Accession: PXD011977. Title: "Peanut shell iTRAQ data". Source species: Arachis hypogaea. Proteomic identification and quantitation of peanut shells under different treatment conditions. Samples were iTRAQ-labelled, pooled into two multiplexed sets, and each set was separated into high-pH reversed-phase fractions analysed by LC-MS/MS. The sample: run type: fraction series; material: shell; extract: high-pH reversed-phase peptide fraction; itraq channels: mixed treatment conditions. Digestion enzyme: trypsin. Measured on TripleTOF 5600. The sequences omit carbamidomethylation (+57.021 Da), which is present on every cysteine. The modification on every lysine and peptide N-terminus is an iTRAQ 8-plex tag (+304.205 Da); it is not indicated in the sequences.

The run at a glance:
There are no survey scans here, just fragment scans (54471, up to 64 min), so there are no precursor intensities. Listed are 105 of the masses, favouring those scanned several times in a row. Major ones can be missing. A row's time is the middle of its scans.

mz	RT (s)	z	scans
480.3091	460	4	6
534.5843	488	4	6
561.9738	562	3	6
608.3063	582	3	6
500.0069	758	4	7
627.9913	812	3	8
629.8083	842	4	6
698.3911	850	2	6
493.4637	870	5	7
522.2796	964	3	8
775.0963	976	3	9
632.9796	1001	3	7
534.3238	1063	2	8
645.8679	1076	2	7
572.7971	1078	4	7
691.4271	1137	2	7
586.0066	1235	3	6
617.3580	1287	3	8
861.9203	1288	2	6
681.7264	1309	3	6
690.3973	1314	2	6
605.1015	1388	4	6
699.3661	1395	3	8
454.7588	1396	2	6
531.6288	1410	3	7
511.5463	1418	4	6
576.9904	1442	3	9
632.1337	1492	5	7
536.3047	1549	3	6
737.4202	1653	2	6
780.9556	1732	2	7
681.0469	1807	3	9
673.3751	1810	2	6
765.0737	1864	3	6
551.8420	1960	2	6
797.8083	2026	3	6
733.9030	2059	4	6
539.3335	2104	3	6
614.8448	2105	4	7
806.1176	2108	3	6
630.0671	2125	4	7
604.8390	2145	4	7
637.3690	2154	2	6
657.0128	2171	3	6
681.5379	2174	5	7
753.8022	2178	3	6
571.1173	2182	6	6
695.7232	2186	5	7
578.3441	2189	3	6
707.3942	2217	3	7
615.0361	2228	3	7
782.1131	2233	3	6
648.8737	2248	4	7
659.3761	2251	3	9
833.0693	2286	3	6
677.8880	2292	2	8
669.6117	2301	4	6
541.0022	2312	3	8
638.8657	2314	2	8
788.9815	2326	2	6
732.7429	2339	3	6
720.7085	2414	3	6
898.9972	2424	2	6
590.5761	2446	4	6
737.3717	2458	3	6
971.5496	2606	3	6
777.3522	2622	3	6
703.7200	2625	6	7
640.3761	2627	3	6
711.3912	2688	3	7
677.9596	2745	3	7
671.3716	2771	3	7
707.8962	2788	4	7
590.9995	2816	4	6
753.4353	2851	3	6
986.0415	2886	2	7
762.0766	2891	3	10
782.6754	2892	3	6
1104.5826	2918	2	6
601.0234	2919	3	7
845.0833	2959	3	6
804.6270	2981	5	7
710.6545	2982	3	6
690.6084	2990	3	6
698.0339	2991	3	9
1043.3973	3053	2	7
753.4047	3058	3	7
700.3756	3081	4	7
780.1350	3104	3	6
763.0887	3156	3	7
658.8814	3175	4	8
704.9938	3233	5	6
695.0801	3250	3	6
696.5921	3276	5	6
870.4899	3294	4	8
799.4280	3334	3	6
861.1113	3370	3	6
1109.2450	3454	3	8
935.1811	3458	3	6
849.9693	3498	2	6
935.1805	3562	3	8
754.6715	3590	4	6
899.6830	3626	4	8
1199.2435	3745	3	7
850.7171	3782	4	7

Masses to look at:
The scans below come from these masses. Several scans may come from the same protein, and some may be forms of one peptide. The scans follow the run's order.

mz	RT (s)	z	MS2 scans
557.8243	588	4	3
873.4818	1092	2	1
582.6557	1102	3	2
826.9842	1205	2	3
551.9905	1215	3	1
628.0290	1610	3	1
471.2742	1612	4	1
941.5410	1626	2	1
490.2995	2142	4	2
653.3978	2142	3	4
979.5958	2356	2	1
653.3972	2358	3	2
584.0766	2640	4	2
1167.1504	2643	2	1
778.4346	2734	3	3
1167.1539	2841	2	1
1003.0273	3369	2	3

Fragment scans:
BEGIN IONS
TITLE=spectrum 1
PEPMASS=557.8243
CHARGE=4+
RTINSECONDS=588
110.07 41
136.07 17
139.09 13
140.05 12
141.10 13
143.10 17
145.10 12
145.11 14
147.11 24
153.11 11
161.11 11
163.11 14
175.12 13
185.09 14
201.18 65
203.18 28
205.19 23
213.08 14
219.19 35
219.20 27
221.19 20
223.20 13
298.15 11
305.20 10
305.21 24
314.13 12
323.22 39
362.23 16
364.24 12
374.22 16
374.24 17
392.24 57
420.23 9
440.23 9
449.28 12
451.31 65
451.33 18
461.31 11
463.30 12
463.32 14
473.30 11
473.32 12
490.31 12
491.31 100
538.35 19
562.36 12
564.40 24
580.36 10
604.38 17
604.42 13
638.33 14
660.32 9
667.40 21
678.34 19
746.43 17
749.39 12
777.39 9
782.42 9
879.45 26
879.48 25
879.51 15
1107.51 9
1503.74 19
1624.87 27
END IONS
Peptide: SVIPDTKPDESK 0.99
From: Remorin (Ahy_A05g021996, A0A444YXP8)
Peak identities: cleaved tag = 305.21, a1 = 364.24, b1 = 392.24, y1 = 451.31, a2 = 463.32, b2-H2O = 473.30, b2 = 491.31, y2 = 538.35, y3 = 667.40, int(PDTK) = 746.43, y4 = 782.42, y5 = 879.48, y9 = 1624.87

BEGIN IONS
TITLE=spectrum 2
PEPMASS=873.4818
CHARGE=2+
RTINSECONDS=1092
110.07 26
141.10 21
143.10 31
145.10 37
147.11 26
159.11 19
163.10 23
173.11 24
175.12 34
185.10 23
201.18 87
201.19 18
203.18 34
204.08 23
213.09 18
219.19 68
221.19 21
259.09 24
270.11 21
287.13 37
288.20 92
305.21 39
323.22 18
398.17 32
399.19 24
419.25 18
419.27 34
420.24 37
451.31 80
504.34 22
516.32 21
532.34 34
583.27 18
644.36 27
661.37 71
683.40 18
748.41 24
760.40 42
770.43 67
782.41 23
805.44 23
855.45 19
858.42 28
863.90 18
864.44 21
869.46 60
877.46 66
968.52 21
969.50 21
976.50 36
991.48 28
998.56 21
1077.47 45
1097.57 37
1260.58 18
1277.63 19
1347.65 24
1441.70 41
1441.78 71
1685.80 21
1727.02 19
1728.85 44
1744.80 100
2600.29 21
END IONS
Peptide: NLESEVSTMK 0.99
From: NAB domain-containing protein (Ahy_B03g064376, A0A444ZZG5)
Peak identities: cleaved tag = 305.21, b1 = 419.25, y1 = 451.31, a2 = 504.34, b2 = 532.34, b3-NH3 = 644.36, b3 = 661.37, y3 = 683.40, b4 = 748.41, y4 = 770.43, b5 = 877.46, b6 = 976.50, y6 = 998.56, b9-H2O = 1277.63

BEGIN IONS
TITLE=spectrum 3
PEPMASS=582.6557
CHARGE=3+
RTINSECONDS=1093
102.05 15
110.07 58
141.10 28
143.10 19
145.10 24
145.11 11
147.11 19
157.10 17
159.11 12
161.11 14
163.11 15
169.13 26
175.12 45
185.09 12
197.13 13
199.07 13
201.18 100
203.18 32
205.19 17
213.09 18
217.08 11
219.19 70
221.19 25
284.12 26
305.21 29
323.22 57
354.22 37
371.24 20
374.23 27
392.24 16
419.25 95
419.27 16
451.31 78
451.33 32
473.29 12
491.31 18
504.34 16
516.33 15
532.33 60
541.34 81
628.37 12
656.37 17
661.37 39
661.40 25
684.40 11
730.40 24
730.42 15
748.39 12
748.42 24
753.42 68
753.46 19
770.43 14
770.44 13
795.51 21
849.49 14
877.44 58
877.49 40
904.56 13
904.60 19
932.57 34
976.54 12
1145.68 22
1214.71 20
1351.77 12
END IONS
Same neutral mass as scan 2, at another charge and at about the same time. Recurring here: scan 2's b1, b2, b4 and y1.
Peptide: NLESEVSTMK 0.95
From: NAB domain-containing protein (Ahy_B03g064376, A0A444ZZG5)
Peak identities: b1 = 419.25, y1 = 451.31, a2 = 504.34, b2 = 532.33, b4-H2O = 730.40, b4 = 748.42, y4-NH3 = 753.42, y4 = 770.44, b6 = 976.54

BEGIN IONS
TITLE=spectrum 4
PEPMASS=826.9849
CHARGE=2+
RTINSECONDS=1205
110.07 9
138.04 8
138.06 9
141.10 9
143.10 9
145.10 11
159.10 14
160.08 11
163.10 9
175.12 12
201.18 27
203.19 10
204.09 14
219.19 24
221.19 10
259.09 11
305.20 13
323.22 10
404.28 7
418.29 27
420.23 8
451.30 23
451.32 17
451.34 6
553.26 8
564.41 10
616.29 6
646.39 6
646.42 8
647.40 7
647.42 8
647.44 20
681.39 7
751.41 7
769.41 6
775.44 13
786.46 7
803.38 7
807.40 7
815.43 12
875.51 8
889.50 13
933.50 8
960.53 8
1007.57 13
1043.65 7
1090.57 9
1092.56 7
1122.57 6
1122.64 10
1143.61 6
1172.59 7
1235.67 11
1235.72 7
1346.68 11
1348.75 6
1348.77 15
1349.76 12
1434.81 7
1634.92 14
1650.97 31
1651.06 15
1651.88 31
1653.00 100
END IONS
Peptide: LLDENAELK 0.99
From: NAB domain-containing protein (Ahy_B03g064376, A0A444ZZG5)
Peak identities: b1 = 418.29, y1 = 451.32, y2 = 564.41, b3 = 646.42, b4 = 775.44, b5 = 889.50, b6 = 960.53, y6 = 1007.57, y7 = 1122.57, y8 = 1235.67

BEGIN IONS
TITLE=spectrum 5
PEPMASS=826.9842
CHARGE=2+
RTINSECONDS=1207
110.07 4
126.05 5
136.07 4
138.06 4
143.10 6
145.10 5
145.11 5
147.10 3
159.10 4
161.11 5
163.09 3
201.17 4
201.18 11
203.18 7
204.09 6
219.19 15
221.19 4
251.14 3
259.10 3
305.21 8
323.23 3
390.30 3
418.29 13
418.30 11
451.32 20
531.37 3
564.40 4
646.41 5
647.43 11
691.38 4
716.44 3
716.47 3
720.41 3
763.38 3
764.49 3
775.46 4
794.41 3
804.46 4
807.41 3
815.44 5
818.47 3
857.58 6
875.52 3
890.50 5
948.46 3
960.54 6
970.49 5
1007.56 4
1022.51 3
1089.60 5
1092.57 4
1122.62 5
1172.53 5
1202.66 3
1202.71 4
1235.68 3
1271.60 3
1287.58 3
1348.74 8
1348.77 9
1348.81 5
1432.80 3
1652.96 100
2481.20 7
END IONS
Same precursor as scan 4 and at about the same time. Recurring here: that scan's b1, b3, b6, y1, y2, y6 and y8.
Peptide: LLDENAELK 0.99
From: NAB domain-containing protein (Ahy_B03g064376, A0A444ZZG5)
Peak identities: a1 = 390.30, b1 = 418.30, y1 = 451.32, b2 = 531.37, y2 = 564.40, b3 = 646.41, y4 = 764.49, b4 = 775.46, precursor-NH3^2 = 818.47, b6 = 960.54, y6 = 1007.56, b8 = 1202.66, y8 = 1235.68, precursor = 1652.96

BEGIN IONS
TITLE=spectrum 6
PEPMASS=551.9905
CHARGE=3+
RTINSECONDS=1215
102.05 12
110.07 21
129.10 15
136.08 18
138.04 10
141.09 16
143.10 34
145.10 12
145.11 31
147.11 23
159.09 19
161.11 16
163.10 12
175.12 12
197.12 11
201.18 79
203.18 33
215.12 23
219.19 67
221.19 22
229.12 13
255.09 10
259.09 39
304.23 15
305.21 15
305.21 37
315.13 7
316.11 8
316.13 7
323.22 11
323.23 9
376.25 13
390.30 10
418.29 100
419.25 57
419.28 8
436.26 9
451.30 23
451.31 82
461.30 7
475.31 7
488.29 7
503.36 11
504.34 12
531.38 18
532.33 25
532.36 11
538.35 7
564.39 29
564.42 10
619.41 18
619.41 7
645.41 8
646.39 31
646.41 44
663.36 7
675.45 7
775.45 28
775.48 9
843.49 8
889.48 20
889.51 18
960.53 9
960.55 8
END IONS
Peptide: LLDENAELK at M+1 0.95
From: NAB domain-containing protein (Ahy_B03g064376, A0A444ZZG5)
Peak identities: immonium E = 102.05, cleaved tag = 305.21, int(ENA) = 315.13, a1 = 390.30, b1 = 418.29, y1 = 451.31, b2 = 531.38, y2 = 564.39, b3 = 646.41, y3-H2O = 675.45, b4 = 775.45, b5 = 889.48, b6 = 960.53

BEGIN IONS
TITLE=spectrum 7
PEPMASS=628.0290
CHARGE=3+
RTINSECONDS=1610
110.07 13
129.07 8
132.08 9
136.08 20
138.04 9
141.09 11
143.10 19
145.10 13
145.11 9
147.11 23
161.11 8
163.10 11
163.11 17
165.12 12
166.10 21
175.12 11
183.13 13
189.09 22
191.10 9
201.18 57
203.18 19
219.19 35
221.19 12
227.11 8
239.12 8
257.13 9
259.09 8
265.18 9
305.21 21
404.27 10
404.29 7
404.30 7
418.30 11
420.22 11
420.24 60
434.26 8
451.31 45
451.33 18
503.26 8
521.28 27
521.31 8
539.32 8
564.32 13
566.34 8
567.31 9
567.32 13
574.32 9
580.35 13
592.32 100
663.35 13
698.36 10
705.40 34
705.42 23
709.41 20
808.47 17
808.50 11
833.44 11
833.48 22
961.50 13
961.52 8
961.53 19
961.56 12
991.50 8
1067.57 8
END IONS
Peptide: DTAIQQIVEEK 0.99
From: NAB domain-containing protein (Ahy_B03g064376, A0A444ZZG5)
Peak identities: b1 = 420.24, y1 = 451.31, b2 = 521.28, a3 = 564.32, b3-H2O = 574.32, y2 = 580.35, b3 = 592.32, b4 = 705.40, y3 = 709.41, y4 = 808.47, b5 = 833.48, b6 = 961.52

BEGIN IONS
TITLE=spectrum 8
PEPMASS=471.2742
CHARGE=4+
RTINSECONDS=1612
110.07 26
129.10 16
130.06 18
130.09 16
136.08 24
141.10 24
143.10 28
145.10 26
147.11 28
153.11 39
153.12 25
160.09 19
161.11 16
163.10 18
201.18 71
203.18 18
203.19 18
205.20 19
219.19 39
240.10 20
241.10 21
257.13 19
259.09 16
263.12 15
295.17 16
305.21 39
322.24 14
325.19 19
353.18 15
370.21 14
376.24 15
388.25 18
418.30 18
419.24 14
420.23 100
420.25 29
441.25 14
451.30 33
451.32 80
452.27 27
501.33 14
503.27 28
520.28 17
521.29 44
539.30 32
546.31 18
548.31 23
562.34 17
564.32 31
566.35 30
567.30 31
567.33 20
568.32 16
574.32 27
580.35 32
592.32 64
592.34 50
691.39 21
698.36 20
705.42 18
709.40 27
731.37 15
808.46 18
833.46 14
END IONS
Same neutral mass as scan 7, at another charge and at about the same time. Recurring here: that scan's b1, b2, b3, b5, y1, y2, y3 and y4.
Peptide: DTAIQQIVEEK 0.99
From: NAB domain-containing protein (Ahy_B03g064376, A0A444ZZG5)
Peak identities: cleaved tag = 305.21, b1 = 420.23, y1 = 451.32, y5-H2O^2 = 452.27, b2-H2O = 503.27, b2 = 521.29, y2-H2O = 562.34, a3 = 564.32, b3-H2O = 574.32, y2 = 580.35, b3 = 592.32, y3-H2O = 691.39, b4 = 705.42, y3 = 709.40, y4 = 808.46, b5 = 833.46

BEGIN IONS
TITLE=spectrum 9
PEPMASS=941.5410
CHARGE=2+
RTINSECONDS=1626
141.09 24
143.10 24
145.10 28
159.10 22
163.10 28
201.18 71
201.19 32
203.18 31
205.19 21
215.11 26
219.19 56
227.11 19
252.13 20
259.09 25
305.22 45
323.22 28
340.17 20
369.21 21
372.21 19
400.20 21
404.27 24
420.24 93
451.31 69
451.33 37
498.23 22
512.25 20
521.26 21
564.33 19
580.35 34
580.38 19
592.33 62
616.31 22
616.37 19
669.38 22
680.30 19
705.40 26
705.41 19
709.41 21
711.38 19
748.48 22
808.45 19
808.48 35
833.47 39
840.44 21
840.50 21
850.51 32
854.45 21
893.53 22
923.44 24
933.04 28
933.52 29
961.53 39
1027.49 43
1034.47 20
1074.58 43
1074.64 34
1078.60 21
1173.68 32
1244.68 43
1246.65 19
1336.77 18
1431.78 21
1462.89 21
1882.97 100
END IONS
Same neutral mass as scan 8, in a different charge state and at about the same time. Shared peaks include that scan's b1, b3, b4, b5, y1, y2 and y3.
Peptide: DTAIQQIVEEK 0.99
From: NAB domain-containing protein (Ahy_B03g064376, A0A444ZZG5)
Peak identities: cleaved tag = 305.22, b1 = 420.24, y1 = 451.31, a3 = 564.33, y2 = 580.35, b3 = 592.33, b4 = 705.41, y3 = 709.41, y4 = 808.48, b5 = 833.47, precursor-NH3^2 = 933.04, b6 = 961.53, b8 = 1173.68, b10 = 1431.78

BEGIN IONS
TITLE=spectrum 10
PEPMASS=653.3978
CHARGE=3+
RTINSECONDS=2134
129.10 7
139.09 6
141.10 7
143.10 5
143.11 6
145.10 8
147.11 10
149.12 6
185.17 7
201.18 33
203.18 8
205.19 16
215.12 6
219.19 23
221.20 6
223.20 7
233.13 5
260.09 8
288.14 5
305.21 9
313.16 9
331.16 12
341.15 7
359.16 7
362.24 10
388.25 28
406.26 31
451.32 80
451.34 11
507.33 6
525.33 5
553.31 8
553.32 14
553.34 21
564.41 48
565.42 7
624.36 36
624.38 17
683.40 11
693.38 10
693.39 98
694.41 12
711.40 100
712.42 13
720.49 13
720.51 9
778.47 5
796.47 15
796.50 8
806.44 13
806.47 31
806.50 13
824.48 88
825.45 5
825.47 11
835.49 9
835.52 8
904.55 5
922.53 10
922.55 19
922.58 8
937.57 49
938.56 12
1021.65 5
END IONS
Peptide: TFASLIVSN[Deamidated]GVIK 0.99
From: FAS1 domain-containing protein (Ahy_A04g018545, A0A445DDZ5)
Peak identities: b1 = 406.26, y1 = 451.32, a2 = 525.33, b2 = 553.32, y2 = 564.41, b3 = 624.36, a4 = 683.40, b4-H2O = 693.39, b4 = 711.40, y4 = 720.49, b5-H2O = 806.47, b5 = 824.48, y5 = 835.52, y6-H2O = 904.55, y6 = 922.55, b6 = 937.57

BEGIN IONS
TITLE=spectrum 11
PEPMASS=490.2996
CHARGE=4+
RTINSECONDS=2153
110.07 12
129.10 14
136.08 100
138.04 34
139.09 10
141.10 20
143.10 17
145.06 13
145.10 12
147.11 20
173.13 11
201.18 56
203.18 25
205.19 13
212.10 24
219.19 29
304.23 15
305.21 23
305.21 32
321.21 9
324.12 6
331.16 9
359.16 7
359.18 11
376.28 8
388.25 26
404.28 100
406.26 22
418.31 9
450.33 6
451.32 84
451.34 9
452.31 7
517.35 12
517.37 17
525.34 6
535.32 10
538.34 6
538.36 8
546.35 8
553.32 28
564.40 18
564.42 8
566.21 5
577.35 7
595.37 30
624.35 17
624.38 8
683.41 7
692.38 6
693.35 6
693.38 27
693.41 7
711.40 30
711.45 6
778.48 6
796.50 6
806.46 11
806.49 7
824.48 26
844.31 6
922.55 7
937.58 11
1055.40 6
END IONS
The same neutral mass as scan 10, at another charge and at about the same time. Recurring here: that scan's b1, b2, b4, b5, b6, y1, y2 and y6.
Peptide: TFASLIVSN[Deamidated]GVIK 0.90
From: FAS1 domain-containing protein (Ahy_A04g018545, A0A445DDZ5)
Peak identities: cleaved tag = 305.21, b1 = 406.26, y1 = 451.32, b2-H2O = 535.32, b2 = 553.32, y2 = 564.40, a4 = 683.41, b4-H2O = 693.38, b4 = 711.40, b5-H2O = 806.46, b5 = 824.48, y6 = 922.55, b6 = 937.58

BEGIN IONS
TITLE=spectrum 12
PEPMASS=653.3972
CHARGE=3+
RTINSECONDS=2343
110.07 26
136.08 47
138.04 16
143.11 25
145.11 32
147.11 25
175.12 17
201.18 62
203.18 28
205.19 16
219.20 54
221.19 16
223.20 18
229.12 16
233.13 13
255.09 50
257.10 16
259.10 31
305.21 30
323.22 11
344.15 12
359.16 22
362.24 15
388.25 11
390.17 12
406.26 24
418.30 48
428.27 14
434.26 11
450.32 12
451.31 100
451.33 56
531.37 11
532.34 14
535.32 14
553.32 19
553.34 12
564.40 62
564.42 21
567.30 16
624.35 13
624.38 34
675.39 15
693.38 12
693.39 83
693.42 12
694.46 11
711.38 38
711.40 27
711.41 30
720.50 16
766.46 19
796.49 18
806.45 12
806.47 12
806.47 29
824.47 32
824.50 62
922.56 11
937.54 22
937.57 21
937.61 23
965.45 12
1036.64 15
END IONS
The same neutral mass as scan 11, in a different charge state, but 3 min later. Recurring here: scan 11's b1, b2, b4, b5, b6, y1, y2 and y6.
Peptide: TFASLIVSN[Deamidated]GVIK 0.95
From: FAS1 domain-containing protein (Ahy_A04g018545, A0A445DDZ5)
Peak identities: cleaved tag = 305.21, int(VSN[Deamidated]G) = 359.16, b1 = 406.26, y1 = 451.31, b2-H2O = 535.32, b2 = 553.32, y2 = 564.40, b3 = 624.38, b4-H2O = 693.39, b4 = 711.40, y4 = 720.50, a5 = 796.49, b5-H2O = 806.47, b5 = 824.47, y6 = 922.56, b6 = 937.57, b7 = 1036.64

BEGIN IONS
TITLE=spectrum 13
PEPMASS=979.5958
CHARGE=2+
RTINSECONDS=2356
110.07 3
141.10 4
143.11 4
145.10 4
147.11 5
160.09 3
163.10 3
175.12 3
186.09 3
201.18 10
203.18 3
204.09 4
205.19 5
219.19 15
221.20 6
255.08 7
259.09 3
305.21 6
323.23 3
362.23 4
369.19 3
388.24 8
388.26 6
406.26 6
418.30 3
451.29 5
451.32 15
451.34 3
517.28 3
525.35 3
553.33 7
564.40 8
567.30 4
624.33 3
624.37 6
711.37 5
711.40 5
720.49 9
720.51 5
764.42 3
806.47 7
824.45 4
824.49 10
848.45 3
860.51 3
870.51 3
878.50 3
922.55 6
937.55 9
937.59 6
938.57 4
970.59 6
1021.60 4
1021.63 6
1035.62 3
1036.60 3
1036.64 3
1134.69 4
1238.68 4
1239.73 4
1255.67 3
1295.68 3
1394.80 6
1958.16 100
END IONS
The same neutral mass as scan 10, at another charge, but 4 min later. The peaks in common include scan 10's b3, b4, b5, b6, y1, y2, y4 and y6.
Peptide: TFASLIVSN[Deamidated]GVIK 0.98
From: FAS1 domain-containing protein (Ahy_A04g018545, A0A445DDZ5)
Peak identities: cleaved tag = 305.21, b1 = 406.26, y1 = 451.32, b2 = 553.33, y2 = 564.40, b3 = 624.37, b4 = 711.40, y4 = 720.49, b5-H2O = 806.47, b5 = 824.49, y6 = 922.55, b6 = 937.55, precursor-H2O^2 = 970.59, y7 = 1021.63, b7 = 1036.64, y8 = 1134.69, b9 = 1238.68, b11 = 1394.80

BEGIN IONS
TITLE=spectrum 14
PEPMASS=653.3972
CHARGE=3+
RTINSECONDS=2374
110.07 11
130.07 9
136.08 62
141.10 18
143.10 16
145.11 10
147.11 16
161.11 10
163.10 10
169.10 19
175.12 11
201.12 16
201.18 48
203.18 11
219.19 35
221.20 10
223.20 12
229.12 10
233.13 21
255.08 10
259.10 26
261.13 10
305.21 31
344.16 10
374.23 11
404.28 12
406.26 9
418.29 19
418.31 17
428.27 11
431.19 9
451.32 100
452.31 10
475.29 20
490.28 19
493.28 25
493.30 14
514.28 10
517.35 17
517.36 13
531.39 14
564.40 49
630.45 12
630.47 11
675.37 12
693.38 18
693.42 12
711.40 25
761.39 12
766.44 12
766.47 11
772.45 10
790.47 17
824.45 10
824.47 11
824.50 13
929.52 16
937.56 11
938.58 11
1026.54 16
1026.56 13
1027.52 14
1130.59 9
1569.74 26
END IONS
Same precursor as scan 12. The peaks in common include that scan's b1, b4, b5, b6, y1 and y2.
Peptide: TFASLIVSN[Deamidated]GVIK 0.85
From: FAS1 domain-containing protein (Ahy_A04g018545, A0A445DDZ5)
Peak identities: cleaved tag = 305.21, b1 = 406.26, y1 = 451.32, y2 = 564.40, b4-H2O = 693.38, b4 = 711.40, b5 = 824.47, b6 = 937.56

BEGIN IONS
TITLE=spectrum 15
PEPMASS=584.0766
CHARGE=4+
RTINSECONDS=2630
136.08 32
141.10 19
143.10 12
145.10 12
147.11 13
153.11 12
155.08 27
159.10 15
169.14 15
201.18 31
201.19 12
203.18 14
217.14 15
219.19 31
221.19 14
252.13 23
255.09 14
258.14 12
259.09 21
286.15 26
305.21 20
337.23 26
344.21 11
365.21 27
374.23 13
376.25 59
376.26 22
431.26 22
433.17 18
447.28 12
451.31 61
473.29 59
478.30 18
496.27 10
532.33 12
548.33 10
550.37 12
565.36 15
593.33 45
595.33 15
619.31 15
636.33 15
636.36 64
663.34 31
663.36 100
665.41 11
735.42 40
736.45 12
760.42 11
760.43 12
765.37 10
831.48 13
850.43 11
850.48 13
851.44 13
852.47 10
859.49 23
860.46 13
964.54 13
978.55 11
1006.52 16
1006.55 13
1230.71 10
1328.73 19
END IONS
Peptide: AATDPVFPPGIIDVYGIQR 0.99
From: NAD(P)-binding domain-containing protein (Ahy_B10g104655, A0A444X673)
Peak identities: immonium Y = 136.08, int(PPG) = 252.13, y2-NH3 = 286.15, b1 = 376.25, b2 = 447.28, y4 = 473.29, int(PGIID) = 496.27, b3 = 548.33, int(PPGIID) = 593.33, int(PVFPPG) = 595.33, y5-NH3 = 619.31, y5 = 636.36, b4 = 663.36, y6 = 735.42, b5 = 760.42, y7 = 850.43, b6 = 859.49, a7 = 978.55, b7 = 1006.55

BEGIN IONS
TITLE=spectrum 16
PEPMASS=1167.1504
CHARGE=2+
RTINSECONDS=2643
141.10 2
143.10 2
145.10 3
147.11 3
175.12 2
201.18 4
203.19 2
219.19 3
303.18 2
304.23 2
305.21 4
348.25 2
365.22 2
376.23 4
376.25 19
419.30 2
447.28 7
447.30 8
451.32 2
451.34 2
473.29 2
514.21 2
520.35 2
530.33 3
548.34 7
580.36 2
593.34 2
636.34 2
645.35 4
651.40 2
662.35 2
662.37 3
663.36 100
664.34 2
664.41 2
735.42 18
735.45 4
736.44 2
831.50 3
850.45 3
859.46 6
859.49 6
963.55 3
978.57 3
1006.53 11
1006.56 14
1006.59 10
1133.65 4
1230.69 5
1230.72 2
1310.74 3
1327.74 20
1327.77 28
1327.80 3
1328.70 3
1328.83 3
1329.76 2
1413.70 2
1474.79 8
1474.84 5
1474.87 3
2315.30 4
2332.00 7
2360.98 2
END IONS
The same neutral mass as scan 15, in a different charge state and at about the same time. Shared peaks include scan 15's b1, b3, b4, b6, b7, y4 and y6.
Peptide: AATDPVFPPGIIDVYGIQR 0.99
From: NAD(P)-binding domain-containing protein (Ahy_B10g104655, A0A444X673)
Peak identities: y1 = 175.12, y2 = 303.18, a1 = 348.25, int(PPGI) = 365.22, b1 = 376.25, a2 = 419.30, b2 = 447.30, y4 = 473.29, a3 = 520.35, b3-H2O = 530.33, b3 = 548.34, y5 = 636.34, b4-H2O = 645.35, b4 = 663.36, y6 = 735.42, a6 = 831.50, y7 = 850.45, b6 = 859.49, y8 = 963.55, b7 = 1006.56, y10 = 1133.65, y11 = 1230.69, y12-NH3 = 1310.74, y12 = 1327.74, y13 = 1474.79

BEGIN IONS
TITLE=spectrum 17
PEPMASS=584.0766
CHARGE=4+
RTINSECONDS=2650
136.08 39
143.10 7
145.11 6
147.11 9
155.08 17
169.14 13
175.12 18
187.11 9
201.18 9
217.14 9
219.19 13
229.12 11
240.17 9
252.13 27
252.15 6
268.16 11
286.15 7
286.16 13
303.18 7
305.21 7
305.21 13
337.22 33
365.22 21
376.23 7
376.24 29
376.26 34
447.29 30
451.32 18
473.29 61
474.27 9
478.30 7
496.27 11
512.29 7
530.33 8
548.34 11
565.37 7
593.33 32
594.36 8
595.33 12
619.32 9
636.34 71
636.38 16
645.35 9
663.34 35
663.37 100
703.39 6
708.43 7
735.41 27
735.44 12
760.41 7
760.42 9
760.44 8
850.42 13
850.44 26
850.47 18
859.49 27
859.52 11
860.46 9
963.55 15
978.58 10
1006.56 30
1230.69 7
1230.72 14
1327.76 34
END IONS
The same precursor as scan 15 and at about the same time. The peaks in common include that scan's b4, b5, b6, b7, y4, y5, y6 and y7.
Peptide: AATDPVFPPGIIDVYGIQR 0.99
From: NAD(P)-binding domain-containing protein (Ahy_B10g104655, A0A444X673)
Peak identities: immonium Y = 136.08, int(PG) = 155.08, y1 = 175.12, int(ID) = 229.12, int(PPG) = 252.13, y2-NH3 = 286.15, y2 = 303.18, cleaved tag = 305.21, int(PPGI) = 365.22, b1 = 376.24, b2 = 447.29, y4 = 473.29, int(PPGII) = 478.30, int(PGIID) = 496.27, b3-H2O = 530.33, b3 = 548.34, int(PPGIID) = 593.33, int(PVFPPG) = 595.33, y5-NH3 = 619.32, y5 = 636.34, b4-H2O = 645.35, b4 = 663.37, y6 = 735.41, b5 = 760.42, y7 = 850.44, b6 = 859.49, b7 = 1006.56, y11 = 1230.69, y12 = 1327.76

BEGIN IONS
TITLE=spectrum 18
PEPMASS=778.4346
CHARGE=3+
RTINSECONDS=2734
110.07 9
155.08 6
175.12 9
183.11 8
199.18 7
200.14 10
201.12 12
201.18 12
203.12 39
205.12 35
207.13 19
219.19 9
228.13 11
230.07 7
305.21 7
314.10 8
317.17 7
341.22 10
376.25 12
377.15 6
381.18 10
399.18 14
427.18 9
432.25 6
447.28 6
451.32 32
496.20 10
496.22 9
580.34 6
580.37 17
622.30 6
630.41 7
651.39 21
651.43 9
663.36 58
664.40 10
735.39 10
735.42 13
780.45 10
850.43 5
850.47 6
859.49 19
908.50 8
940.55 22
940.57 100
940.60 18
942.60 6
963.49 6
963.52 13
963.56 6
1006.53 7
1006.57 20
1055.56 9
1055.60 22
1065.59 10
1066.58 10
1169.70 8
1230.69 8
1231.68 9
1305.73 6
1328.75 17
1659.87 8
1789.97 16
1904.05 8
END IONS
The same neutral mass as scan 16, in a different charge state, but 2 min later. Shared peaks include that scan's b2, b4, b6, b7, y1, y6, y7 and y11.
Peptide: AATDPVFPPGIIDVYGIQR 0.99
From: NAD(P)-binding domain-containing protein (Ahy_B10g104655, A0A444X673)
Peak identities: y1 = 175.12, b1 = 376.25, b2 = 447.28, b4 = 663.36, y6 = 735.42, y7 = 850.43, b6 = 859.49, y8 = 963.52, b7 = 1006.57, y11 = 1230.69

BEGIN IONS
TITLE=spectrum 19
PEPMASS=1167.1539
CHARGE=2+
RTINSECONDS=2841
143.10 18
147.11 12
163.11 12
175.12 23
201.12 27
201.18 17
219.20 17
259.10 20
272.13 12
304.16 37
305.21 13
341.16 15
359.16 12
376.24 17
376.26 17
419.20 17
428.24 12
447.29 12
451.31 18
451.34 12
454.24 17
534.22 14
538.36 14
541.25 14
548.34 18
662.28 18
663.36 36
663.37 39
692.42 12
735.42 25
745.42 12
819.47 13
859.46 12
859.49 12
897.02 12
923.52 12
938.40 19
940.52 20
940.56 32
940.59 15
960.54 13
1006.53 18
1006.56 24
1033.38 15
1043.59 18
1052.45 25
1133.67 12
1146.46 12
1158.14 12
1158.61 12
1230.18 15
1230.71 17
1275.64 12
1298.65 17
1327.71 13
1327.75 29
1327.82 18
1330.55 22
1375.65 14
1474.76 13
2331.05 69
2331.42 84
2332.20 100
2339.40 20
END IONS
Same precursor as scan 16, but 3 min later. Recurring here: that scan's b3, b4, b6, b7, y1, y6, y11 and y12.
Peptide: AATDPVFPPGIIDVYGIQR 0.99
From: NAD(P)-binding domain-containing protein (Ahy_B10g104655, A0A444X673)
Peak identities: y1 = 175.12, cleaved tag = 305.21, b2 = 447.29, b3 = 548.34, b4 = 663.36, y6 = 735.42, b6 = 859.49, b7 = 1006.56, precursor-H2O^2 = 1158.14, y11 = 1230.71, y12 = 1327.75

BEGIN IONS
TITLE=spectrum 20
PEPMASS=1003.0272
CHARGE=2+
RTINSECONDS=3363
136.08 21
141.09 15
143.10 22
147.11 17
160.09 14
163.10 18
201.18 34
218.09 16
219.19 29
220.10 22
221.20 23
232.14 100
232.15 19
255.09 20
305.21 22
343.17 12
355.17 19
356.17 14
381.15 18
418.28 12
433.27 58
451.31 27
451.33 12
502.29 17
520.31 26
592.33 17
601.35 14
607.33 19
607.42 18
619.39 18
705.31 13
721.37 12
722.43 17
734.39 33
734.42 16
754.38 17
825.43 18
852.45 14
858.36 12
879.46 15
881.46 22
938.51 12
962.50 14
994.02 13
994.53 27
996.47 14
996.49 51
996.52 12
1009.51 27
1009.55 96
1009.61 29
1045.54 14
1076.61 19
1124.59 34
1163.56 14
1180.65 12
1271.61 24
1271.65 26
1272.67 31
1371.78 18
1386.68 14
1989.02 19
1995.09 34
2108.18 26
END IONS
Peptide: QSVDFN[Deamidated]AIAFLFDGR 0.99
From: Ubiquitin-like domain-containing protein (Ahy_A07g031648, A0A445C4N3)
Peak identities: y2 = 232.14, b1 = 433.27, b2-H2O = 502.29, b2 = 520.31, b3-H2O = 601.35, y5 = 607.33, b4 = 734.39, y6 = 754.38, y7 = 825.43, b5 = 881.46, y8 = 938.51, precursor-H2O^2 = 994.02, precursor-H2O^2 isotope = 994.53, b6 = 996.49, y9 = 1009.55, y10 = 1124.59, y11 = 1271.65, y12 = 1386.68

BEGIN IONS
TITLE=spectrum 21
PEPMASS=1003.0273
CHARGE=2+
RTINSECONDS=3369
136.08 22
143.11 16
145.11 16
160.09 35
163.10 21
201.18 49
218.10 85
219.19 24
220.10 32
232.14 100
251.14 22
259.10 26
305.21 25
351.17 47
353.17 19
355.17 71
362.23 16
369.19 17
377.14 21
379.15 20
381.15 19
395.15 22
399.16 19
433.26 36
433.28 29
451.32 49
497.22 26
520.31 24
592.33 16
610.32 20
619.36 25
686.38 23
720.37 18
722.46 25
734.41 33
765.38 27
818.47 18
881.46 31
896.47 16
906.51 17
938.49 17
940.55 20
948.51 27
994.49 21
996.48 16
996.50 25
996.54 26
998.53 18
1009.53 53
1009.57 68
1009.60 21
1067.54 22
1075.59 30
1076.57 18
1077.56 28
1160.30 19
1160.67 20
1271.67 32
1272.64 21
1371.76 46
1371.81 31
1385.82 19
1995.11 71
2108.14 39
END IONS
Same precursor as scan 20 and at about the same time. Shared peaks include that scan's b2, b5, b6, y2, y8, y9 and y11.
Peptide: QSVDFN[Deamidated]AIAFLFDGR 0.99
From: Ubiquitin-like domain-containing protein (Ahy_A07g031648, A0A445C4N3)
Peak identities: y2 = 232.14, cleaved tag = 305.21, b1 = 433.28, b2 = 520.31, b3 = 619.36, b4 = 734.41, b5 = 881.46, y8 = 938.49, precursor-NH3^2 = 994.49, b6 = 996.50, y9 = 1009.53, b7 = 1067.54, y11 = 1271.67

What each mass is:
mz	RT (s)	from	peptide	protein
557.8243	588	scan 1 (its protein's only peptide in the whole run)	SVIPDTKPDESK	Remorin (A0A444YXP8) (rests on one peptide)
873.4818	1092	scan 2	NLESEVSTMK	NAB domain-containing protein (A0A444ZZG5)
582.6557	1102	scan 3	NLESEVSTMK	NAB domain-containing protein (A0A444ZZG5)
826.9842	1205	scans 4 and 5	LLDENAELK	NAB domain-containing protein (A0A444ZZG5)
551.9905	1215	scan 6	LLDENAELK at M+1	NAB domain-containing protein (A0A444ZZG5)
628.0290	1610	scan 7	DTAIQQIVEEK	NAB domain-containing protein (A0A444ZZG5)
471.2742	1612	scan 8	DTAIQQIVEEK	NAB domain-containing protein (A0A444ZZG5)
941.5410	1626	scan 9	DTAIQQIVEEK	NAB domain-containing protein (A0A444ZZG5)
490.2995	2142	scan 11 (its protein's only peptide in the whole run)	TFASLIVSN[Deamidated]GVIK	FAS1 domain-containing protein (A0A445DDZ5) (rests on one peptide)
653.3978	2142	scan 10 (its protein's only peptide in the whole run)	TFASLIVSN[Deamidated]GVIK	FAS1 domain-containing protein (A0A445DDZ5) (rests on one peptide)
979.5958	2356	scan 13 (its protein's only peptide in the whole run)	TFASLIVSN[Deamidated]GVIK	FAS1 domain-containing protein (A0A445DDZ5) (rests on one peptide)
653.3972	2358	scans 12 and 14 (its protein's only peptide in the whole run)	TFASLIVSN[Deamidated]GVIK	FAS1 domain-containing protein (A0A445DDZ5) (rests on one peptide)
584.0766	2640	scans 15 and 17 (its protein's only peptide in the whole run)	AATDPVFPPGIIDVYGIQR	NAD(P)-binding domain-containing protein (A0A444X673) (rests on one peptide)
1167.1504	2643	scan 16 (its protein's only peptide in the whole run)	AATDPVFPPGIIDVYGIQR	NAD(P)-binding domain-containing protein (A0A444X673) (rests on one peptide)
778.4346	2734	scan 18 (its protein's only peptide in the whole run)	AATDPVFPPGIIDVYGIQR	NAD(P)-binding domain-containing protein (A0A444X673) (rests on one peptide)
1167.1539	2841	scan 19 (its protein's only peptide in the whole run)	AATDPVFPPGIIDVYGIQR	NAD(P)-binding domain-containing protein (A0A444X673) (rests on one peptide)
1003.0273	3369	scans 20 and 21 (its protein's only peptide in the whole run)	QSVDFN[Deamidated]AIAFLFDGR	Ubiquitin-like domain-containing protein (A0A445C4N3) (rests on one peptide)

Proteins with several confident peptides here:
- Scans 2, 3, 4, 5, 6, 7, 8 and 9: 3 peptides of NAB domain-containing protein (Ahy_B03g064376, A0A444ZZG5). These scans cover residues 199-207, 414-424 and 735-744 of its 1275 residues.